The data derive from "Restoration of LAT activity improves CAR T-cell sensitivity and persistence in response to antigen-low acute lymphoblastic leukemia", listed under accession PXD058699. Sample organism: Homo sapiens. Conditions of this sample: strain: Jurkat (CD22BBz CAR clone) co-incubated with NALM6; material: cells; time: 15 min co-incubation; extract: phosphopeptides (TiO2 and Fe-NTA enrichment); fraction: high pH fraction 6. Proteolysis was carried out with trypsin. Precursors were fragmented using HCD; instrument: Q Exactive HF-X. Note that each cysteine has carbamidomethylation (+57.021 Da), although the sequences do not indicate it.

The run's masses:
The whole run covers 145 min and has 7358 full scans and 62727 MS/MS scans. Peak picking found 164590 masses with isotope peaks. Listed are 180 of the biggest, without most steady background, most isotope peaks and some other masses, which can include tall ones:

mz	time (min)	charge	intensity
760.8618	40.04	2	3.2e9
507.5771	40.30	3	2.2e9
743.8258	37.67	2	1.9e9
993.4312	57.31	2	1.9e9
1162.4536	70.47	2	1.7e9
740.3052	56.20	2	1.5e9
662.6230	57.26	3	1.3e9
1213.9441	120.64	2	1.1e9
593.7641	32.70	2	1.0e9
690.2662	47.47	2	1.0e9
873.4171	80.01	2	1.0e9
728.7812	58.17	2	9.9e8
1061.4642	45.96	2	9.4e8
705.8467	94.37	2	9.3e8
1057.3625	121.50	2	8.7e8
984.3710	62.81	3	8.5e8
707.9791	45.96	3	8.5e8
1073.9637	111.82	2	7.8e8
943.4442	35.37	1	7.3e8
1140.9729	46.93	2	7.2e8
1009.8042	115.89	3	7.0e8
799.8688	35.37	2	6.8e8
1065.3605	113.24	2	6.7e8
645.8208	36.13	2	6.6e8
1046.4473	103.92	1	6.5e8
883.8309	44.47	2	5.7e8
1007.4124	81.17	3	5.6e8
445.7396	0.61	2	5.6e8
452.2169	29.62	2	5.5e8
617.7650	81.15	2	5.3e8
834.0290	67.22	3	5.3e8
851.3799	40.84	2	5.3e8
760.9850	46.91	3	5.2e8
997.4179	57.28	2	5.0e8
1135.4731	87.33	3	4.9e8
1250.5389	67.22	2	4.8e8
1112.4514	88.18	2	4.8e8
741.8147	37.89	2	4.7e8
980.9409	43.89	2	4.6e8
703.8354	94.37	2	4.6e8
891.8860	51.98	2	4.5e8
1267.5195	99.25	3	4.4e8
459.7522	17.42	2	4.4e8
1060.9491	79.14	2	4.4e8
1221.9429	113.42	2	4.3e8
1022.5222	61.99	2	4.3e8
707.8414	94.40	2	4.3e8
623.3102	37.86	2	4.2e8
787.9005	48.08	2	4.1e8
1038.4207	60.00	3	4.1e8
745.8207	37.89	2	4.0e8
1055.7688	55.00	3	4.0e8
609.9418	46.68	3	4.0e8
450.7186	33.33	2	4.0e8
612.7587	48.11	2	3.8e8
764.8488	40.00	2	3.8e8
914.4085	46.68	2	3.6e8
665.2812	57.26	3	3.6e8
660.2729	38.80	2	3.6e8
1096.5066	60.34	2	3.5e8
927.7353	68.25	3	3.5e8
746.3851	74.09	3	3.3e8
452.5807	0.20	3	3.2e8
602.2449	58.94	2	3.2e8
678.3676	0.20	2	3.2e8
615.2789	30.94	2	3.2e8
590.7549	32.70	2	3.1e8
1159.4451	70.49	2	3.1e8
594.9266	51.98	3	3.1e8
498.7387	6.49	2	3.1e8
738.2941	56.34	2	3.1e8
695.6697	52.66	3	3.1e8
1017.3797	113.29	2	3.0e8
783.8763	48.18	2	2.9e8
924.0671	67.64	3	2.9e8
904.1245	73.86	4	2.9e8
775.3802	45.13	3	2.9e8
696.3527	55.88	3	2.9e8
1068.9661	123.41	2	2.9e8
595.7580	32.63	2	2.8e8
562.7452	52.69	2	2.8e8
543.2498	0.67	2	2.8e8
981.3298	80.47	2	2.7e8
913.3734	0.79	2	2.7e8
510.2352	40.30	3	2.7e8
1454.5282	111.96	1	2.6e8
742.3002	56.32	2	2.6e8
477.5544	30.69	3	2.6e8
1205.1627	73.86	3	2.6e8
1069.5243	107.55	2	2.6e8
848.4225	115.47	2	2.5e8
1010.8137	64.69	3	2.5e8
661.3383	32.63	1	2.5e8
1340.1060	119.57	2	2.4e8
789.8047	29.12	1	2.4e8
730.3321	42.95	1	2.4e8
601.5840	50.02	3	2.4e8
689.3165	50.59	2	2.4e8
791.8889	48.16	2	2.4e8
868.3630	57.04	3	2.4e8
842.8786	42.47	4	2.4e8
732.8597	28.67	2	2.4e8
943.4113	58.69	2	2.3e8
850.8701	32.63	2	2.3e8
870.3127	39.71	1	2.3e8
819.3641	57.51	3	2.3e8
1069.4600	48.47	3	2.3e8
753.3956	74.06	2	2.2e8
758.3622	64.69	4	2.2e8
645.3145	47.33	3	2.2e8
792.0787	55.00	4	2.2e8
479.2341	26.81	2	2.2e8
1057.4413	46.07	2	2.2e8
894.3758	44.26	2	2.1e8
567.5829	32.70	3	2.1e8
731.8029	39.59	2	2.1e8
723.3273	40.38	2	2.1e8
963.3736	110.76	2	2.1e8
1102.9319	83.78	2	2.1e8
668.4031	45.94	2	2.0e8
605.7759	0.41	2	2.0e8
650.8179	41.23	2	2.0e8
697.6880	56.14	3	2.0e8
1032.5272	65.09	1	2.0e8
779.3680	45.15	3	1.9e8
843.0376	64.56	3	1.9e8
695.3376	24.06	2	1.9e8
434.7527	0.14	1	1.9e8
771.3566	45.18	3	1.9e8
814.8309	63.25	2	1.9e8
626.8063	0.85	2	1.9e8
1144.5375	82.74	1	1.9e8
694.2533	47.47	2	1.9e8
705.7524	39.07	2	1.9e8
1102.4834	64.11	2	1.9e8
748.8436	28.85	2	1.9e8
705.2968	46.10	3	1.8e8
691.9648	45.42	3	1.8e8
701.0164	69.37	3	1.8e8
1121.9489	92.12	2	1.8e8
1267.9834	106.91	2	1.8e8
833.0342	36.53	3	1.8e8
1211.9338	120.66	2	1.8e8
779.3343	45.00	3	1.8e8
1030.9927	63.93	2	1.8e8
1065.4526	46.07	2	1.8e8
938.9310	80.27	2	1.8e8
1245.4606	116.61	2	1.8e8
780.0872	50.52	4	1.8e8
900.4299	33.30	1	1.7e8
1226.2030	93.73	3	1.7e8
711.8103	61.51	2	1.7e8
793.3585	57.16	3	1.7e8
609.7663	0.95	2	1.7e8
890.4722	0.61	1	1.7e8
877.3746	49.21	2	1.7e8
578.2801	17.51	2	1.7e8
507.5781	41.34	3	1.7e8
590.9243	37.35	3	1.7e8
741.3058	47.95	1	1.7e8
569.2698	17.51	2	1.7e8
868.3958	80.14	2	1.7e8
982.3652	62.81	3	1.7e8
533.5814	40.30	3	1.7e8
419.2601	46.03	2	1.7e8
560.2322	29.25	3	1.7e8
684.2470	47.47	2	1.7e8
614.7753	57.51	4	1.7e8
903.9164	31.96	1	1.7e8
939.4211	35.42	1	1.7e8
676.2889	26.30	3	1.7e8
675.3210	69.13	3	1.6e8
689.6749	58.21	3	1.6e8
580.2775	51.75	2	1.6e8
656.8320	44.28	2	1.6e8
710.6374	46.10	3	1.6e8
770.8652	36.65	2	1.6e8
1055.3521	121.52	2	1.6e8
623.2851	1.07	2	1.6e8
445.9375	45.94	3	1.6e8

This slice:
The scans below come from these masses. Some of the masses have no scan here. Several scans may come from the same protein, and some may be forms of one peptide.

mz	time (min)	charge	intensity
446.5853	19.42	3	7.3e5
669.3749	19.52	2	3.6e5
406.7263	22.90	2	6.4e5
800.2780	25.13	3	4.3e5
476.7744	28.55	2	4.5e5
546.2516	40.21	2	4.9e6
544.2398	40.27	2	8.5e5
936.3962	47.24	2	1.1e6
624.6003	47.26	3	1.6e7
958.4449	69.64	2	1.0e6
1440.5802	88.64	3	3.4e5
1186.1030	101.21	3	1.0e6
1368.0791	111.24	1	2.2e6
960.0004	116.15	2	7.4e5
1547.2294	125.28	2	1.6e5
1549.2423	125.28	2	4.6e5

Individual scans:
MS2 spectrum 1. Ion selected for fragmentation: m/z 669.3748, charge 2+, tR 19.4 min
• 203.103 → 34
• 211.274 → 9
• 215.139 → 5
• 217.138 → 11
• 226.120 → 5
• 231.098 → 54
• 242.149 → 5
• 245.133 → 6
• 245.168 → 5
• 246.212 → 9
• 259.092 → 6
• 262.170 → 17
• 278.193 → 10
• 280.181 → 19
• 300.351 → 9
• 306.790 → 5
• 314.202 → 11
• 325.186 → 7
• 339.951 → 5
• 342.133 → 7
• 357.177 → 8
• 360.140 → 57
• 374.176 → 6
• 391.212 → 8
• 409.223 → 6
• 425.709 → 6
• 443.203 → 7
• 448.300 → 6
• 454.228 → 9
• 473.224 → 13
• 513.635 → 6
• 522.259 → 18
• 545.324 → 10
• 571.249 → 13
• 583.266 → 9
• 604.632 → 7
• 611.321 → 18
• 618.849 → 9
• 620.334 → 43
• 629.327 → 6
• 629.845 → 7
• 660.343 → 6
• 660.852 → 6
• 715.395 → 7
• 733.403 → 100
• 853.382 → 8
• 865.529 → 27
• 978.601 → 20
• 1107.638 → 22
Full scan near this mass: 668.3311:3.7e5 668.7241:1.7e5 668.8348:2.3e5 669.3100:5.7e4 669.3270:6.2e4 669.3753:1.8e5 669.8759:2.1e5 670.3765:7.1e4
Explained peaks: y2 at 280.181 | y3 at 409.223 | y6 at 733.403 | y7 at 865.529 | y8 at 978.601 | y9 at 1107.638 | y10^2 at 618.849 | b2 at 231.098 | b3 at 360.140 | b4 at 473.224 | y2-18 at 262.170 | y3-18 at 391.212 | y6-18 at 715.395 | y9-18^2 at 545.324 | b3-18 at 342.133 | a2 at 203.103 | int. PQ at 226.120 | int. LK[+4.0251] at 246.212 | int. EE at 259.092 | int. PQV at 325.186 | int. QVE at 357.177 | int. PQVE at 454.228
Rank 1: TEELK[+4.0251]PQVEEK[+4.0251] (prob. 0.99)

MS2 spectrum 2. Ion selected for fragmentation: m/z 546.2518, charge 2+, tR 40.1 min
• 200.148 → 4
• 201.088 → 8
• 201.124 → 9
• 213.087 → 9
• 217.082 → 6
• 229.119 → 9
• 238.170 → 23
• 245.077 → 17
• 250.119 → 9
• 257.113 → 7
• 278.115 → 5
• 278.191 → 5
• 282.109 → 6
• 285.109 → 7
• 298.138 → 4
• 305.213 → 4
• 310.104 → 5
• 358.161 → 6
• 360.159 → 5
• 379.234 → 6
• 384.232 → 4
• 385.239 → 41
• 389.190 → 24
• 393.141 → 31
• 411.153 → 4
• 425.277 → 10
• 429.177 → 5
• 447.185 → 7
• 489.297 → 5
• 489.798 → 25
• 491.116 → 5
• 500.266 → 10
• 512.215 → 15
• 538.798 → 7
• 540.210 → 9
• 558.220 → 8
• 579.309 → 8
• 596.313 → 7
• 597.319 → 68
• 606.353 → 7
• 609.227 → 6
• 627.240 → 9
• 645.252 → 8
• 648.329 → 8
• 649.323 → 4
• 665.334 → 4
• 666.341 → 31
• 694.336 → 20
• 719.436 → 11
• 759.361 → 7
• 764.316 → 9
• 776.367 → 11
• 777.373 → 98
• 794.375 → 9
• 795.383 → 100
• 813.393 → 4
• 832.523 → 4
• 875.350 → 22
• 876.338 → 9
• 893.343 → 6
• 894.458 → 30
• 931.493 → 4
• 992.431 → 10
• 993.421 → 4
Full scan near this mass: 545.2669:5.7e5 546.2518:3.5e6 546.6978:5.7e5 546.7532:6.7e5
Explained peaks: y2 at 238.170 | y3 at 385.239 | y4 at 500.266 | y5 at 597.319 | y6 at 764.316 | y7^2 at 447.185 | y8 at 992.431 | y5-18 at 579.309 | y6-98 at 666.341 | y7-98 at 795.383 | y7-18 at 875.350 | y7-17 at 876.338 | y8-98 at 894.458 | int. VE-28 at 201.124 | int. PD at 213.087 | int. VE at 229.119
Rank 1: VVES[+79.9663]PDFSK[+4.0251] (prob. 0.99)

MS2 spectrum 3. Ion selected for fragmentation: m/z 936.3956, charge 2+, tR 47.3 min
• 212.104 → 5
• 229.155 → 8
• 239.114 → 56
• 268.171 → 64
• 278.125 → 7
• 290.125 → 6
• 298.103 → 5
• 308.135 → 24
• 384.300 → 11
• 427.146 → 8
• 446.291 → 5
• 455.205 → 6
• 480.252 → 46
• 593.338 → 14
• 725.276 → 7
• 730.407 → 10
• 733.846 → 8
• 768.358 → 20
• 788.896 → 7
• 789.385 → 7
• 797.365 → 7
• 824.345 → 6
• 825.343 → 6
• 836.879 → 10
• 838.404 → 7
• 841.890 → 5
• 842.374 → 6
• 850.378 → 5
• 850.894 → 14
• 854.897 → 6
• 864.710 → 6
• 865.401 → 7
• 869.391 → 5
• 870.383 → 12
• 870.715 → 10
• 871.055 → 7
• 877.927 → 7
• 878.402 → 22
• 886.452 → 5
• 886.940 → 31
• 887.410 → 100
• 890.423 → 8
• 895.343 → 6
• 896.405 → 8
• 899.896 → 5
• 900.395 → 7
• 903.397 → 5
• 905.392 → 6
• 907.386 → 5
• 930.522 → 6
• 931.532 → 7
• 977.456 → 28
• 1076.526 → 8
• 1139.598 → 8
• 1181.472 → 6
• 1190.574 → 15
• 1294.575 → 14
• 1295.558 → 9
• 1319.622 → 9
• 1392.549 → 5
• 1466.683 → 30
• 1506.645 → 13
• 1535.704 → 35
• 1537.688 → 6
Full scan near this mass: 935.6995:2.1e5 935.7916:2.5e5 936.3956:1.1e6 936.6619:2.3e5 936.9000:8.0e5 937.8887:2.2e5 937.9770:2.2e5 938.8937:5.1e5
Explained peaks: y2 at 268.171 | y4 at 480.252 | y5 at 593.338 | y6 at 730.407 | y7 at 890.423 | y8 at 977.456 | y9 at 1076.526 | y10 at 1190.574 | y11 at 1319.622 | y12 at 1466.683 | y12^2 at 733.846 | b2 at 239.114 | b7 at 895.343 | b11 at 1392.549 | y13-98 at 1535.704 | y13-98^2 at 768.358 | y14-98^2 at 836.879 | b3-98 at 308.135 | b4-98 at 455.205 | b7-98 at 797.365 | b10-98 at 1181.472 | b11-98 at 1294.575 | b13-98 at 1506.645 | precursor-98^2 at 887.410
Rank 1: THS[+79.9663]FENVSCHLPDSR[+6.0201] (prob. 0.99)

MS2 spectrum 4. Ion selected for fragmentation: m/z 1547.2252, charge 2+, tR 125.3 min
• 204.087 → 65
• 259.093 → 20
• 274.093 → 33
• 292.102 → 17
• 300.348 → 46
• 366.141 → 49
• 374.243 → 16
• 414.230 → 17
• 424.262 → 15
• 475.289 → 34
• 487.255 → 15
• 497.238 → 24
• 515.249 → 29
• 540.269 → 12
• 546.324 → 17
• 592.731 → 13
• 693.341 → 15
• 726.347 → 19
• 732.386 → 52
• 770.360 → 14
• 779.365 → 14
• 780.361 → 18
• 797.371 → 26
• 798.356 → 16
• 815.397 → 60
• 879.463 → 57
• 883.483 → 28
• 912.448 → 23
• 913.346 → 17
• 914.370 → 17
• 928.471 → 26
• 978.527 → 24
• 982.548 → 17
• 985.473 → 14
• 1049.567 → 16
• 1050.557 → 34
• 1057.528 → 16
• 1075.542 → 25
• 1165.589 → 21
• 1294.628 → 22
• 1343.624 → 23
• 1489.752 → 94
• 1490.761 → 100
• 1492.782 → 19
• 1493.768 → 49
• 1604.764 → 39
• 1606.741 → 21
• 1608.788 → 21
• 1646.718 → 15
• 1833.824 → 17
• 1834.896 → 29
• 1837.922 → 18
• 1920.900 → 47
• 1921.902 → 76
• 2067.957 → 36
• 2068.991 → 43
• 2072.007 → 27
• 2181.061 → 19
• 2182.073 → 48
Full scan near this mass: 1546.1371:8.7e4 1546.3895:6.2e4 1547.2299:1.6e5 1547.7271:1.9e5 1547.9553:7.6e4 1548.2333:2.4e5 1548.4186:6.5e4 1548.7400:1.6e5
Explained peaks: y3 at 374.243 | y4 at 475.289 | y5 at 546.324 | y7 at 732.386 | y8 at 879.463 | y9 at 978.527 | y10 at 1049.567 | y14 at 1489.752 | y15 at 1604.764 | y18 at 1920.900 | y19 at 2067.957 | y20 at 2181.061 | b6-98 at 515.249 | b9-98 at 815.397 | b10-98 at 928.471 | b11-98 at 1075.542 | y14 iso1 at 1490.761 | y18 iso1 at 1921.902 | y20 iso1 at 2182.073
Rank 1: S[+79.9663]STGSISNVLFSTQDPVEDAVFGEATNLK (prob. 0.45) / SSTGS[+79.9663]ISNVLFSTQDPVEDAVFGEATNLK (prob. 0.15) / SSTGSIS[+79.9663]NVLFSTQDPVEDAVFGEATNLK (prob. 0.10) / SS[+79.9663]TGSISNVLFSTQDPVEDAVFGEATNLK (prob. 0.10) / other (prob. 0.20)

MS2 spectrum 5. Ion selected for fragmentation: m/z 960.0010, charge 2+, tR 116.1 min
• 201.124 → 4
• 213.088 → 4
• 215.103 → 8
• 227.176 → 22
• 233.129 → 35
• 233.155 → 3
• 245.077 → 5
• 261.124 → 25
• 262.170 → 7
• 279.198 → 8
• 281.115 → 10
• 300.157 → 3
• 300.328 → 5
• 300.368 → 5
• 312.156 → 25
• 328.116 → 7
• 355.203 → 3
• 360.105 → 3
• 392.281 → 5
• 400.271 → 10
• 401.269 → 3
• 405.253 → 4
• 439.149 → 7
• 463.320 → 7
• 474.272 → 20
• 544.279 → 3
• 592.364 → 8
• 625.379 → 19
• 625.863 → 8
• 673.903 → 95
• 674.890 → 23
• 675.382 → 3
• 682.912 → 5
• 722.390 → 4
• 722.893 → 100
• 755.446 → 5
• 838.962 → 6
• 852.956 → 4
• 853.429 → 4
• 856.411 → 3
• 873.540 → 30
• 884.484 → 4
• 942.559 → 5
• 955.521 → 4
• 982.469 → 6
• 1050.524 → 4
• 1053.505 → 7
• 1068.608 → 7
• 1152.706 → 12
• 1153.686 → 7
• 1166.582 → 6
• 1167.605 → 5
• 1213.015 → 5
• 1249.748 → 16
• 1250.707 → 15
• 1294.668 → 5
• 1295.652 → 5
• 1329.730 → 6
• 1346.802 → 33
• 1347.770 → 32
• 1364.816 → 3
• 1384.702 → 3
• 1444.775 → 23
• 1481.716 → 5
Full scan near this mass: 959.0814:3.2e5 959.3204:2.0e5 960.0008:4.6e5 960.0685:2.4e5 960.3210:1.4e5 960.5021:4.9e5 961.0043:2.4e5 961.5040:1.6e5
Explained peaks: y2 at 279.198 | y3 at 392.281 | y4 at 463.320 | y5 at 592.364 | y8 at 873.540 | y13 at 1444.775 | y13^2 at 722.893 | y15^2 at 852.956 | b2 at 215.103 | b3 at 312.156 | y2-17 at 262.170 | y9-98 at 942.559 | y11-98 at 1152.706 | y12-98 at 1249.748 | y12-18 at 1329.730 | y12-98^2 at 625.379 | y13-98 at 1346.802 | y13-98^2 at 673.903 | y14-98^2 at 755.446 | int. PY-28 at 233.129 | int. PY at 261.124 | int. PPPL at 405.253
Rank 1: DVPYPPPLS[+79.9663]PAIEAIQK[+4.0251] (prob. 0.99)

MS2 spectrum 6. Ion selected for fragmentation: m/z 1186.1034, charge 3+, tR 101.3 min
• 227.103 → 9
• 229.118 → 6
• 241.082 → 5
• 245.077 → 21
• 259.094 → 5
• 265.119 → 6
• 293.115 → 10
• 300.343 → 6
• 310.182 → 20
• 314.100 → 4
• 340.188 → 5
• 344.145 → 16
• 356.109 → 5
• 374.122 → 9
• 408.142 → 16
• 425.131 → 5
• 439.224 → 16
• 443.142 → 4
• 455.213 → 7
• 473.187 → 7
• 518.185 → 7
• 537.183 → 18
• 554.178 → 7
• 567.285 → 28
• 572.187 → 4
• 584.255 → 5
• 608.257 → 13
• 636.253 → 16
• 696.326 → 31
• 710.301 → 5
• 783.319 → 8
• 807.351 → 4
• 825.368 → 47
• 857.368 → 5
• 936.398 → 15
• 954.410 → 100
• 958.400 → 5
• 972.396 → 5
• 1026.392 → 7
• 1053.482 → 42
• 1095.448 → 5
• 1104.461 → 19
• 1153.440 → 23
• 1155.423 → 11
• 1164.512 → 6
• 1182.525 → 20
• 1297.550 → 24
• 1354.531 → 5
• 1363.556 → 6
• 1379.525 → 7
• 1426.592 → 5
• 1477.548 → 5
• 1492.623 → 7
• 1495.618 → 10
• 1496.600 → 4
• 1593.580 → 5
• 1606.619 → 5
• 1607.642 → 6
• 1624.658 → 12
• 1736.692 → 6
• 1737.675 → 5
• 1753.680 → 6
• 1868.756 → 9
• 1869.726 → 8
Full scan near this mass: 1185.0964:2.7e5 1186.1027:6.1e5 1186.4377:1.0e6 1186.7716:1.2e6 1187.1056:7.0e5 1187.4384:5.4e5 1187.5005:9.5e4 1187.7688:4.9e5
Explained peaks: y2 at 310.182 | y3 at 439.224 | y4 at 567.285 | y5 at 696.326 | y6 at 825.368 | y7 at 954.410 | y8 at 1053.482 | y9 at 1182.525 | y10 at 1297.550 | y11 at 1426.592 | y12 at 1593.580 | y18^2 at 1153.440 | b2 at 293.115 | b3 at 408.142 | b4 at 537.183 | b5 at 636.253 | b6 at 783.319 | y6-18 at 807.351 | y7-18 at 936.398 | y9-18 at 1164.512 | y12-98 at 1495.618 | y13-98 at 1624.658 | y18-98^2 at 1104.461 | b12-98 at 1379.525 | b13-98 at 1492.623 | b14-98 at 1607.642 | b15-98 at 1736.692 | a2 at 265.119 | a5 at 608.257 | int. EP at 227.103 | int. EV at 229.118 | int. EE-18 at 241.082 | int. ED at 245.077 | int. EE at 259.094 | int. PEL at 340.188 | int. DEV at 344.145 | int. EDE-18 at 356.109 | int. EDE at 374.122 | int. PELD at 455.213 | int. EDEV at 473.187 | int. PELDE at 584.255
Rank 1: YEDEVFGDS[+79.9663]EPELDEES[+79.9663]EDEVEEEQEER[+6.0201] (prob. 0.99)

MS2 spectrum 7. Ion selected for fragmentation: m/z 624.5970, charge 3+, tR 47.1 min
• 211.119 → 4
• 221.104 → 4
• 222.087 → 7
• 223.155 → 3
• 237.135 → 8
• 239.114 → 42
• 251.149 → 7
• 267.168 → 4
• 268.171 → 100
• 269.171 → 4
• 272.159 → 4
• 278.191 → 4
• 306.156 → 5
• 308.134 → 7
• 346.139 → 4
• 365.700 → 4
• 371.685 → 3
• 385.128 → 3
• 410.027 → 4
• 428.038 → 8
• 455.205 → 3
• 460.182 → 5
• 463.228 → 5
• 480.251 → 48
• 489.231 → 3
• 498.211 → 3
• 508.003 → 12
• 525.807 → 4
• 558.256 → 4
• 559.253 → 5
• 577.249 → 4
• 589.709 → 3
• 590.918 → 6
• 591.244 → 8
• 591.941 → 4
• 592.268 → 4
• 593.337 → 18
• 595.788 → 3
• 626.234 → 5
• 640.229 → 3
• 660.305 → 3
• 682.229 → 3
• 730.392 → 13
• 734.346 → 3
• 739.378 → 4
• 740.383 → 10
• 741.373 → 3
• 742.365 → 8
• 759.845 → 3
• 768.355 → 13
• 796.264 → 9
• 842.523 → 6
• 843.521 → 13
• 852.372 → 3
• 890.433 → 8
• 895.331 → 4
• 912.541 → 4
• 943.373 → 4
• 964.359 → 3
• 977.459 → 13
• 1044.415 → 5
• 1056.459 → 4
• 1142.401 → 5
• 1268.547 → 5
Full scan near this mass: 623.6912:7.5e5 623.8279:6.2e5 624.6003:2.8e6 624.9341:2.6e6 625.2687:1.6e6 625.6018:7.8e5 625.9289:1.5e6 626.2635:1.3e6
The same neutral mass as scan 3, in a different charge state and at about the same time. Recurring here: that scan's b2, b7, y2, y4, y5, y6, y7 and y8.
Explained peaks: y2 at 268.171 | y4 at 480.251 | y5 at 593.337 | y6 at 730.392 | y6^2 at 365.700 | y7 at 890.433 | y8 at 977.459 | y8^2 at 489.231 | y10^2 at 595.788 | y11^2 at 660.305 | y14^3 at 590.918 | b2 at 239.114 | b5 at 682.229 | b6 at 796.264 | b7 at 895.331 | b9 at 1142.401 | b10^2 at 640.229 | y2-17 at 251.149 | y4-17 at 463.228 | y13-98^2 at 768.355 | b2-18 at 221.104 | b3-98 at 308.134 | b4-98 at 455.205 | b8-18 at 964.359 | b9-98 at 1044.415 | b10-98^2 at 591.244 | a2 at 211.119 | precursor-98^3 at 591.941 | int. SCH at 385.128 | int. SCHL at 498.211
Rank 1: THS[+79.9663]FENVSCHLPDSR[+6.0201] (prob. 0.90)

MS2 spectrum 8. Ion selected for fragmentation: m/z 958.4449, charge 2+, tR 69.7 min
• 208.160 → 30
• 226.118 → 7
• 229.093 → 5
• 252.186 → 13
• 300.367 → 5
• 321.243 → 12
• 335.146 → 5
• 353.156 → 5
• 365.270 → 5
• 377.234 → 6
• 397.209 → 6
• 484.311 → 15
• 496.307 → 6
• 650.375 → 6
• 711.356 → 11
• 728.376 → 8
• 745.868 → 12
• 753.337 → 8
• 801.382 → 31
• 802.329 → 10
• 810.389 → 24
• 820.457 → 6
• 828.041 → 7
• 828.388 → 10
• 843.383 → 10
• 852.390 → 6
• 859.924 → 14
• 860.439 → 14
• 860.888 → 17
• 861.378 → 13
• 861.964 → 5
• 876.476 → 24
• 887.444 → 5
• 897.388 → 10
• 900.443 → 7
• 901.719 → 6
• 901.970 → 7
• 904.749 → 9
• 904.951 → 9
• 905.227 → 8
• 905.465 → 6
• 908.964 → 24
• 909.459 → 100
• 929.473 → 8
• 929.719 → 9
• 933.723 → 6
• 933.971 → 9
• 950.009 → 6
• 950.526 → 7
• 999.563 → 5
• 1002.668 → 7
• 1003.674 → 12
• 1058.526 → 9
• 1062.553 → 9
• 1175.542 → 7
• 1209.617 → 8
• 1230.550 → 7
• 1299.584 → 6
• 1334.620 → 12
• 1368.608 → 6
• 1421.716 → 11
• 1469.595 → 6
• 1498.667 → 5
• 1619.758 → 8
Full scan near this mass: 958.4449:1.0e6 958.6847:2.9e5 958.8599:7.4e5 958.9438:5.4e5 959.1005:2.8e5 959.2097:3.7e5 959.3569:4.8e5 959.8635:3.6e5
Relative to scan 2, the neutral mass is about 824.39 Da heavier. Moved by the same mass: that scan's y2 to 1062.553 (y9 here), y3 to 1209.617 (y10 here), y5 to 1421.716 (y12 here).
Explained peaks: y2 at 208.160 | y3 at 321.243 | y4 at 484.311 | y6 at 728.376 | y9 at 1062.553 | y10 at 1209.617 | y12 at 1421.716 | y12^2 at 711.356 | y13-98^2 at 745.868 | y14-98 at 1619.758 | y14-98^2 at 810.389 | y15-98^2 at 859.924 | b4-98 at 397.209 | b8-98 at 843.383 | b12-98 at 1334.620 | precursor-98^2 at 909.459
Rank 1: VVES[+79.9663]PDFSK[+4.0251]DEDYLGK[+4.0251] (prob. 0.99)

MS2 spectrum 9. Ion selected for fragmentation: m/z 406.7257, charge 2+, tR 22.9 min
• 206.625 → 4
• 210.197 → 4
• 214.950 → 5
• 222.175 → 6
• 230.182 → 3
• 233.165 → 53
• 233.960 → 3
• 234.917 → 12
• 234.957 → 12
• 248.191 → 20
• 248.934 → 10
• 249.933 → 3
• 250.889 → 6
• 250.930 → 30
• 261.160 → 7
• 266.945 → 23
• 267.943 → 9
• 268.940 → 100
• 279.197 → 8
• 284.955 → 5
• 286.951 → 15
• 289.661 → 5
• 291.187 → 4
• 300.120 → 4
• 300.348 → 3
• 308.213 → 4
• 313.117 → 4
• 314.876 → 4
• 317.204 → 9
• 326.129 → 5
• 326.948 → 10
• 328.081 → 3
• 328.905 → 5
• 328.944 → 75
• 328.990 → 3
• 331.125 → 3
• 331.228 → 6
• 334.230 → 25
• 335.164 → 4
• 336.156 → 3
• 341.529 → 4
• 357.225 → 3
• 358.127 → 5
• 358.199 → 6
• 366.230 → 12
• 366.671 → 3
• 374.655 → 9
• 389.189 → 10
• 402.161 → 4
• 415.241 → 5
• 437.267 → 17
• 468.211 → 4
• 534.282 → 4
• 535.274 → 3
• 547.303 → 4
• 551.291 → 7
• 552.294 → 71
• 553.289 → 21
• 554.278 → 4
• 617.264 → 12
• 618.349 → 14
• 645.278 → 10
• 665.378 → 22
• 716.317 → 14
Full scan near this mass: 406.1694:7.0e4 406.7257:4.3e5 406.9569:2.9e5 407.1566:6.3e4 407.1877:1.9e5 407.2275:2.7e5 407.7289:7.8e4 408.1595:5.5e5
Explained peaks: y2 at 222.175 | y3 at 279.197 | y4 at 366.230 | y5 at 437.267 | y6 at 552.294 | y7 at 665.378 | b2 at 261.160 | y6-18 at 534.282 | a2 at 233.165 | int. DASG at 331.125
Rank 1: FLDASGAK[+4.0251] (prob. 0.99)

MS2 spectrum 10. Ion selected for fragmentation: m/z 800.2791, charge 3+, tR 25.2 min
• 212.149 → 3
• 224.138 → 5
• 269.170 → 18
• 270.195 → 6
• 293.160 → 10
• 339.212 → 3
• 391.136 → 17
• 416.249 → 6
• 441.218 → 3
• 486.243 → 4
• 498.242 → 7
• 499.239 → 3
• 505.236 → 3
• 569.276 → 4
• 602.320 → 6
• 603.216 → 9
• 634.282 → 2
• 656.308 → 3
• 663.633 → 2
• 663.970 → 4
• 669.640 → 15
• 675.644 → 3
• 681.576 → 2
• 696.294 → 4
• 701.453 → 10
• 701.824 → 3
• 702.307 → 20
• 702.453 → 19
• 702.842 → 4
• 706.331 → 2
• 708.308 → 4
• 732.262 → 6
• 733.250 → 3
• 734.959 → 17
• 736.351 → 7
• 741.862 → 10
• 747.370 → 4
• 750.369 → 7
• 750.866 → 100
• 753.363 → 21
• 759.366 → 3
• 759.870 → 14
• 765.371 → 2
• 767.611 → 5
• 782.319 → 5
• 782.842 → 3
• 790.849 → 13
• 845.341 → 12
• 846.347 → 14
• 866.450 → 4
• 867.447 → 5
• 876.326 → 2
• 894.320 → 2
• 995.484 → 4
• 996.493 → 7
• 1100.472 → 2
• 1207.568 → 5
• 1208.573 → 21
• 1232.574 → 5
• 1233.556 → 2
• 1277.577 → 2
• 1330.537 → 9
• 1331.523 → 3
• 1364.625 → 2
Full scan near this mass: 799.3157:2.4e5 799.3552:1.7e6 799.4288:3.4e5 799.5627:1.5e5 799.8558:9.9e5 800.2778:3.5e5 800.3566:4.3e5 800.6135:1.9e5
Explained peaks: nothing assigned
Rank 1: none found

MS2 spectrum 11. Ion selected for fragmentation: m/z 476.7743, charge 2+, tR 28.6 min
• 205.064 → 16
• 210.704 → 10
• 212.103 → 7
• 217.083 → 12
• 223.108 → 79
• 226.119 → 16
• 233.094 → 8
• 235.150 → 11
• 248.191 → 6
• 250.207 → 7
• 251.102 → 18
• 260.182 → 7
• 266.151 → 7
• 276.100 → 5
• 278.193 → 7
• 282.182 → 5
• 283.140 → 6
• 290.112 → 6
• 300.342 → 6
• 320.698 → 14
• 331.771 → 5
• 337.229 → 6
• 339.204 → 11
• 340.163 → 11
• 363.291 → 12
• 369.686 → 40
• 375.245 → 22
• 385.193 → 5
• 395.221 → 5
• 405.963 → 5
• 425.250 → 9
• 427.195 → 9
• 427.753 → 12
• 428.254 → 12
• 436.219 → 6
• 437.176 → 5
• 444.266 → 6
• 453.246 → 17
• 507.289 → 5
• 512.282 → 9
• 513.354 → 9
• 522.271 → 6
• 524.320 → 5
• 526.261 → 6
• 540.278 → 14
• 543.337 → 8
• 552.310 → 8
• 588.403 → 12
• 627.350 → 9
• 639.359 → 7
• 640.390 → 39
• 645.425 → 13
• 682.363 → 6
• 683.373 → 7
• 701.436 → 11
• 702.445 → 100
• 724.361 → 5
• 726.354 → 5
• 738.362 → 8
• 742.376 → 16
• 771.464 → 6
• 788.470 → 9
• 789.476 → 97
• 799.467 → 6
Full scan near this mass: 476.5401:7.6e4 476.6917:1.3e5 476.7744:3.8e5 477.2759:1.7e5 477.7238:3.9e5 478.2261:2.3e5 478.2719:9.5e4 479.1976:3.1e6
Explained peaks: y2 at 250.207 | y3 at 363.291 | y5 at 588.403 | y6 at 645.425 | y7 at 702.445 | y8 at 789.476 | b2 at 251.102 | y8-18 at 771.464 | b2-18 at 233.094 | b3-18 at 290.112 | a2 at 223.108 | int. GGP at 212.103 | int. PQ at 226.119 | int. GPQ at 283.140 | int. PQI at 339.204 | int. GGPQ at 340.163
Rank 1: YSGGPQIVK[+4.0251] (prob. 0.99)

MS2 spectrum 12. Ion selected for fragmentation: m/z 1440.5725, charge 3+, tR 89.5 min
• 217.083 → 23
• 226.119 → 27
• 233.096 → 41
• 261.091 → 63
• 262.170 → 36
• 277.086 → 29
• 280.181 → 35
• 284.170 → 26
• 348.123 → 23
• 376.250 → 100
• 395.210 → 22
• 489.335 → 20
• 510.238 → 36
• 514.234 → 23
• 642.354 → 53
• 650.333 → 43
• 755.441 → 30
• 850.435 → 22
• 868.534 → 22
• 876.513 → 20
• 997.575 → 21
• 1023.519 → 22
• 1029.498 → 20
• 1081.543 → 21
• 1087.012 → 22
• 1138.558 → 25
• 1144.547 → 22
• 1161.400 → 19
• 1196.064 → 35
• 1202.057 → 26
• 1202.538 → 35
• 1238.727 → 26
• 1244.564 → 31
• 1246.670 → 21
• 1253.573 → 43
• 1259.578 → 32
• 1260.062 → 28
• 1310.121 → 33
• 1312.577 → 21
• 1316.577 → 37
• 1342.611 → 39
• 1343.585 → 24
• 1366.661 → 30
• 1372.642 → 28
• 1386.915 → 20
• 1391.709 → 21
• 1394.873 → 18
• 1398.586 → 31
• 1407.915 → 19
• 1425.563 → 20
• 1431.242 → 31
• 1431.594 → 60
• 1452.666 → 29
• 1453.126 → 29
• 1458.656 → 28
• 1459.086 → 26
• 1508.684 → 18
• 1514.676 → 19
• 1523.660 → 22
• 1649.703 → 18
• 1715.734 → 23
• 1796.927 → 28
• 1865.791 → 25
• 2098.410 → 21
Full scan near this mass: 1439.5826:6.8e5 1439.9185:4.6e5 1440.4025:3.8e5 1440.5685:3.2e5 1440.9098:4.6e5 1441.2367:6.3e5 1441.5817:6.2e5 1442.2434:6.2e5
Explained peaks: y2 at 280.181 | y3 at 395.210 | y4 at 510.238 | y5 at 642.354 | y6 at 755.441 | y7 at 868.534 | y8 at 997.575 | y10 at 1238.727 | b2 at 261.091 | y2-18 at 262.170 | a2 at 233.096 | precursor-98^3 at 1407.915
Rank 1: MES[+79.9663]EGGAEDS[+79.9663]AEEGDPLDDDVNEDQGDDQLELIK[+4.0251]DDEK[+4.0251] (prob. 0.60) / other (prob. 0.40)

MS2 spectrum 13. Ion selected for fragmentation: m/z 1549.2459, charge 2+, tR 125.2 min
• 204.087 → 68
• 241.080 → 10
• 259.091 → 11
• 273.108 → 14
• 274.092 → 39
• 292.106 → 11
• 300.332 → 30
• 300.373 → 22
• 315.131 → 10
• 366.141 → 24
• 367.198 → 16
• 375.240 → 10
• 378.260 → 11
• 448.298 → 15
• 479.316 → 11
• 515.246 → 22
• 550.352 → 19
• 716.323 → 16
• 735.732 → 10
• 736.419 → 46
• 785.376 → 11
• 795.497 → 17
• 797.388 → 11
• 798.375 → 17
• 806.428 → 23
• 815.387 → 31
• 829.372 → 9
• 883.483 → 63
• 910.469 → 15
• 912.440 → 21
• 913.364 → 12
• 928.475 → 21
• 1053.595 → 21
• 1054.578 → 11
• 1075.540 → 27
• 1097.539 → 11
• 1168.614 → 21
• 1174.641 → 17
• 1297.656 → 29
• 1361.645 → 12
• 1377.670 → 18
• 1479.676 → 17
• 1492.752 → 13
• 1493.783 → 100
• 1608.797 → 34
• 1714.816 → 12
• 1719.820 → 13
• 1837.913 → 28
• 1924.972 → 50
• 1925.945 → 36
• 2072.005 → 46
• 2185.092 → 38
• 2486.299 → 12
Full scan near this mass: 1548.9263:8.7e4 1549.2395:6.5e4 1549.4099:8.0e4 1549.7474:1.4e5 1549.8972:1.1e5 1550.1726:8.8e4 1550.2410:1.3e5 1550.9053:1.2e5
Explained peaks: y3 at 378.260 | y4 at 479.316 | y5 at 550.352 | y7 at 736.419 | y8 at 883.483 | y10 at 1053.595 | y11 at 1168.614 | y12 at 1297.656 | y14 at 1493.783 | y15 at 1608.797 | y17 at 1837.913 | y18 at 1924.972 | y19 at 2072.005 | y20 at 2185.092 | b9 at 913.364 | y16-17 at 1719.820 | y17-18^2 at 910.469 | b4-18 at 315.131 | b6-98 at 515.246 | b8-98 at 716.323 | b9-98 at 815.387 | b10-98 at 928.475 | b11-98 at 1075.540
Rank 1: SSTGS[+79.9663]ISNVLFSTQDPVEDAVFGEATNLK[+4.0251] (prob. 0.25) / SSTGSIS[+79.9663]NVLFSTQDPVEDAVFGEATNLK[+4.0251] (prob. 0.25) / S[+79.9663]STGSISNVLFSTQDPVEDAVFGEATNLK[+4.0251] (prob. 0.20) / SS[+79.9663]TGSISNVLFSTQDPVEDAVFGEATNLK[+4.0251] (prob. 0.10) / other (prob. 0.20)

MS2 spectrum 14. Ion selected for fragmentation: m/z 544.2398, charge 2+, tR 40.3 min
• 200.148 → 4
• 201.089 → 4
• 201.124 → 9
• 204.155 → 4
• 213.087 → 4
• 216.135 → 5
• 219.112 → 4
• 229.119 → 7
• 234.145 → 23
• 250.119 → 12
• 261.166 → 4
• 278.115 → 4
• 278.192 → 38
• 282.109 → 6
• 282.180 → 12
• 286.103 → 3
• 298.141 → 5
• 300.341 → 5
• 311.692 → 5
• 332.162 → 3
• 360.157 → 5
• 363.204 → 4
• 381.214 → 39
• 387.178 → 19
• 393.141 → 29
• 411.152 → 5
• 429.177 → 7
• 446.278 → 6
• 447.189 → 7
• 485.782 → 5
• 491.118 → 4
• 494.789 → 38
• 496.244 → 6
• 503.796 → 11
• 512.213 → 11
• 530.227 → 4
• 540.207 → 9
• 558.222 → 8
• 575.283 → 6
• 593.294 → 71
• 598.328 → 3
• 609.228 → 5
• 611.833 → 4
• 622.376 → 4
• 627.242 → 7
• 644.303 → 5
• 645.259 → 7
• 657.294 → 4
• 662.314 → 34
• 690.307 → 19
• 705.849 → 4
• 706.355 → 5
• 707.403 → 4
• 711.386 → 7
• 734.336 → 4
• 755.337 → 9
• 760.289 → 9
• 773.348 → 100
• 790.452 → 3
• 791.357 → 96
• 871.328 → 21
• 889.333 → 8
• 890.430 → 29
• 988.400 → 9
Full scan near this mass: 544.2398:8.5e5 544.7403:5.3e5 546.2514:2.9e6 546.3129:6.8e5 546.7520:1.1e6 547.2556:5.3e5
Compared with scan 2, the neutral mass is about 4.02 Da lighter. Moved by the same mass: scan 2's y2 to 234.145, y3 to 381.214, y4 to 496.244, y5 to 593.294, y6 to 760.289.
Explained peaks: y2 at 234.145 | y3 at 381.214 | y4 at 496.244 | y5 at 593.294 | y6 at 760.289 | y7 at 889.333 | y8 at 988.400 | y2-18 at 216.135 | y3-18 at 363.204 | y5-18 at 575.283 | y6-98 at 662.314 | y7-98 at 791.357 | y7-18 at 871.328 | y8-98 at 890.430 | int. VE-28 at 201.124 | int. PD at 213.087 | int. VE at 229.119 | int. PDF at 360.157 | int. PDFS at 447.189
Rank 1: VVES[+79.9663]PDFSK (prob. 0.99)

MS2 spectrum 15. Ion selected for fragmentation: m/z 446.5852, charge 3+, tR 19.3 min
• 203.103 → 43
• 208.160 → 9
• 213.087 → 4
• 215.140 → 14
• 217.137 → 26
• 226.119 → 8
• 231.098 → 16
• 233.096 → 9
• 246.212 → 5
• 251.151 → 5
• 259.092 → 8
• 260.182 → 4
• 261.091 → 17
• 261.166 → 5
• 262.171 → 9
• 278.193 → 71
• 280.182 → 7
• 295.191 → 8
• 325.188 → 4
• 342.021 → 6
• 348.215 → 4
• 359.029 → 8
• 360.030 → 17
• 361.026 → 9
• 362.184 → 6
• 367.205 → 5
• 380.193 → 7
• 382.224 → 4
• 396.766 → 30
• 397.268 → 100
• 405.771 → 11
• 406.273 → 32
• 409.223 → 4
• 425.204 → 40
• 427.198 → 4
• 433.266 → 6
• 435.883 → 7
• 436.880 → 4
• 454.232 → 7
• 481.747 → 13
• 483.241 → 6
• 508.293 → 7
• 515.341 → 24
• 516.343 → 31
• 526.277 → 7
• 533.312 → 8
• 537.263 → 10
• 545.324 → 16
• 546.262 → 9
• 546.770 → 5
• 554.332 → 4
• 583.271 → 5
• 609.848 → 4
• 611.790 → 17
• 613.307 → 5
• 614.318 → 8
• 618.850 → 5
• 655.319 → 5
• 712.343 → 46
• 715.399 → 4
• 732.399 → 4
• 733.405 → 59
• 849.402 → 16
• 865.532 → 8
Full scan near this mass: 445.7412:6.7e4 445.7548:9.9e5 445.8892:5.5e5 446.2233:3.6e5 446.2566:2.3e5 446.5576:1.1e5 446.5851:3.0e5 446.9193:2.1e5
Same neutral mass as scan 1, in a different charge state and at about the same time. Shared peaks include that scan's b2, y2, y3, y6, y7 and y10^2.
Explained peaks: y2 at 280.182 | y3 at 409.223 | y4 at 508.293 | y6 at 733.405 | y6^2 at 367.205 | y7 at 865.532 | y7^2 at 433.266 | y9^2 at 554.332 | y10^2 at 618.850 | b2 at 231.098 | y2-18 at 262.171 | y6-18 at 715.399 | y9-18^2 at 545.324 | y10-18^2 at 609.848 | b2-18 at 213.087 | a2 at 203.103 | int. PQV at 325.188 | int. PQVE at 454.232 | int. PQVEE at 583.271
Rank 1: TEELK[+4.0251]PQVEEK[+4.0251] (prob. 0.99)

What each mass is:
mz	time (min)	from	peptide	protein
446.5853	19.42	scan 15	TEELK[+4.0251]PQVEEK[+4.0251]	G3BP2
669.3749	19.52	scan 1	TEELK[+4.0251]PQVEEK[+4.0251]	G3BP2
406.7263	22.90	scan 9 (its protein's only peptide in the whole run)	FLDASGAK[+4.0251]	BZW1 (rests on one peptide)
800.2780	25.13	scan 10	unassigned	-
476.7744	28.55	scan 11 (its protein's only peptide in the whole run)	YSGGPQIVK[+4.0251]	PPP2R5D (rests on one peptide)
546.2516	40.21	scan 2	VVES[+79.9663]PDFSK[+4.0251]	SEC23IP
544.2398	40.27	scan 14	VVES[+79.9663]PDFSK	SEC23IP
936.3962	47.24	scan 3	THS[+79.9663]FENVSCHLPDSR[+6.0201]	DENND4C
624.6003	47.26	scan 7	THS[+79.9663]FENVSCHLPDSR[+6.0201]	DENND4C
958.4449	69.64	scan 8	VVES[+79.9663]PDFSK[+4.0251]DEDYLGK[+4.0251]	SEC23IP
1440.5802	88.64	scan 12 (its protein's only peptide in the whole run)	MES[+79.9663]EGGAEDS[+79.9663]AEEGDPLDDDVNEDQGDDQLELIK[+4.0251]DDEK[+4.0251] (uncertain)	HNRNPCL1, if the peptide is right (rests on one peptide)
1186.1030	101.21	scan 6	YEDEVFGDS[+79.9663]EPELDEES[+79.9663]EDEVEEEQEER[+6.0201]	G3BP2
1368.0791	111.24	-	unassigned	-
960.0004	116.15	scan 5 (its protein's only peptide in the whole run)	DVPYPPPLS[+79.9663]PAIEAIQK[+4.0251]	PTGR2 (rests on one peptide)
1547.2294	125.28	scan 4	S[+79.9663]STGSISNVLFSTQDPVEDAVFGEATNLK (site uncertain)	DENND4C
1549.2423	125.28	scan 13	SSTGS[+79.9663]ISNVLFSTQDPVEDAVFGEATNLK[+4.0251] (site uncertain)	DENND4C

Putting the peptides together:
- Scans 1, 6 and 15: 2 peptides of Ras GTPase-activating protein-binding protein 2 (G3BP2, Q9UN86). These scans cover residues 133-160 and 206-216 of its 482 residues.
- Scans 2, 8 and 14: 2 peptides of SEC23-interacting protein (SEC23IP, Q9Y6Y8). These scans cover residues 923-938 of its 1000 residues.
- Scans 3, 4, 7 and 13: 2 peptides of DENN domain-containing protein 4C (DENND4C, Q5VZ89). These scans cover residues 999-1027 and 1097-1111 of its 1909 residues.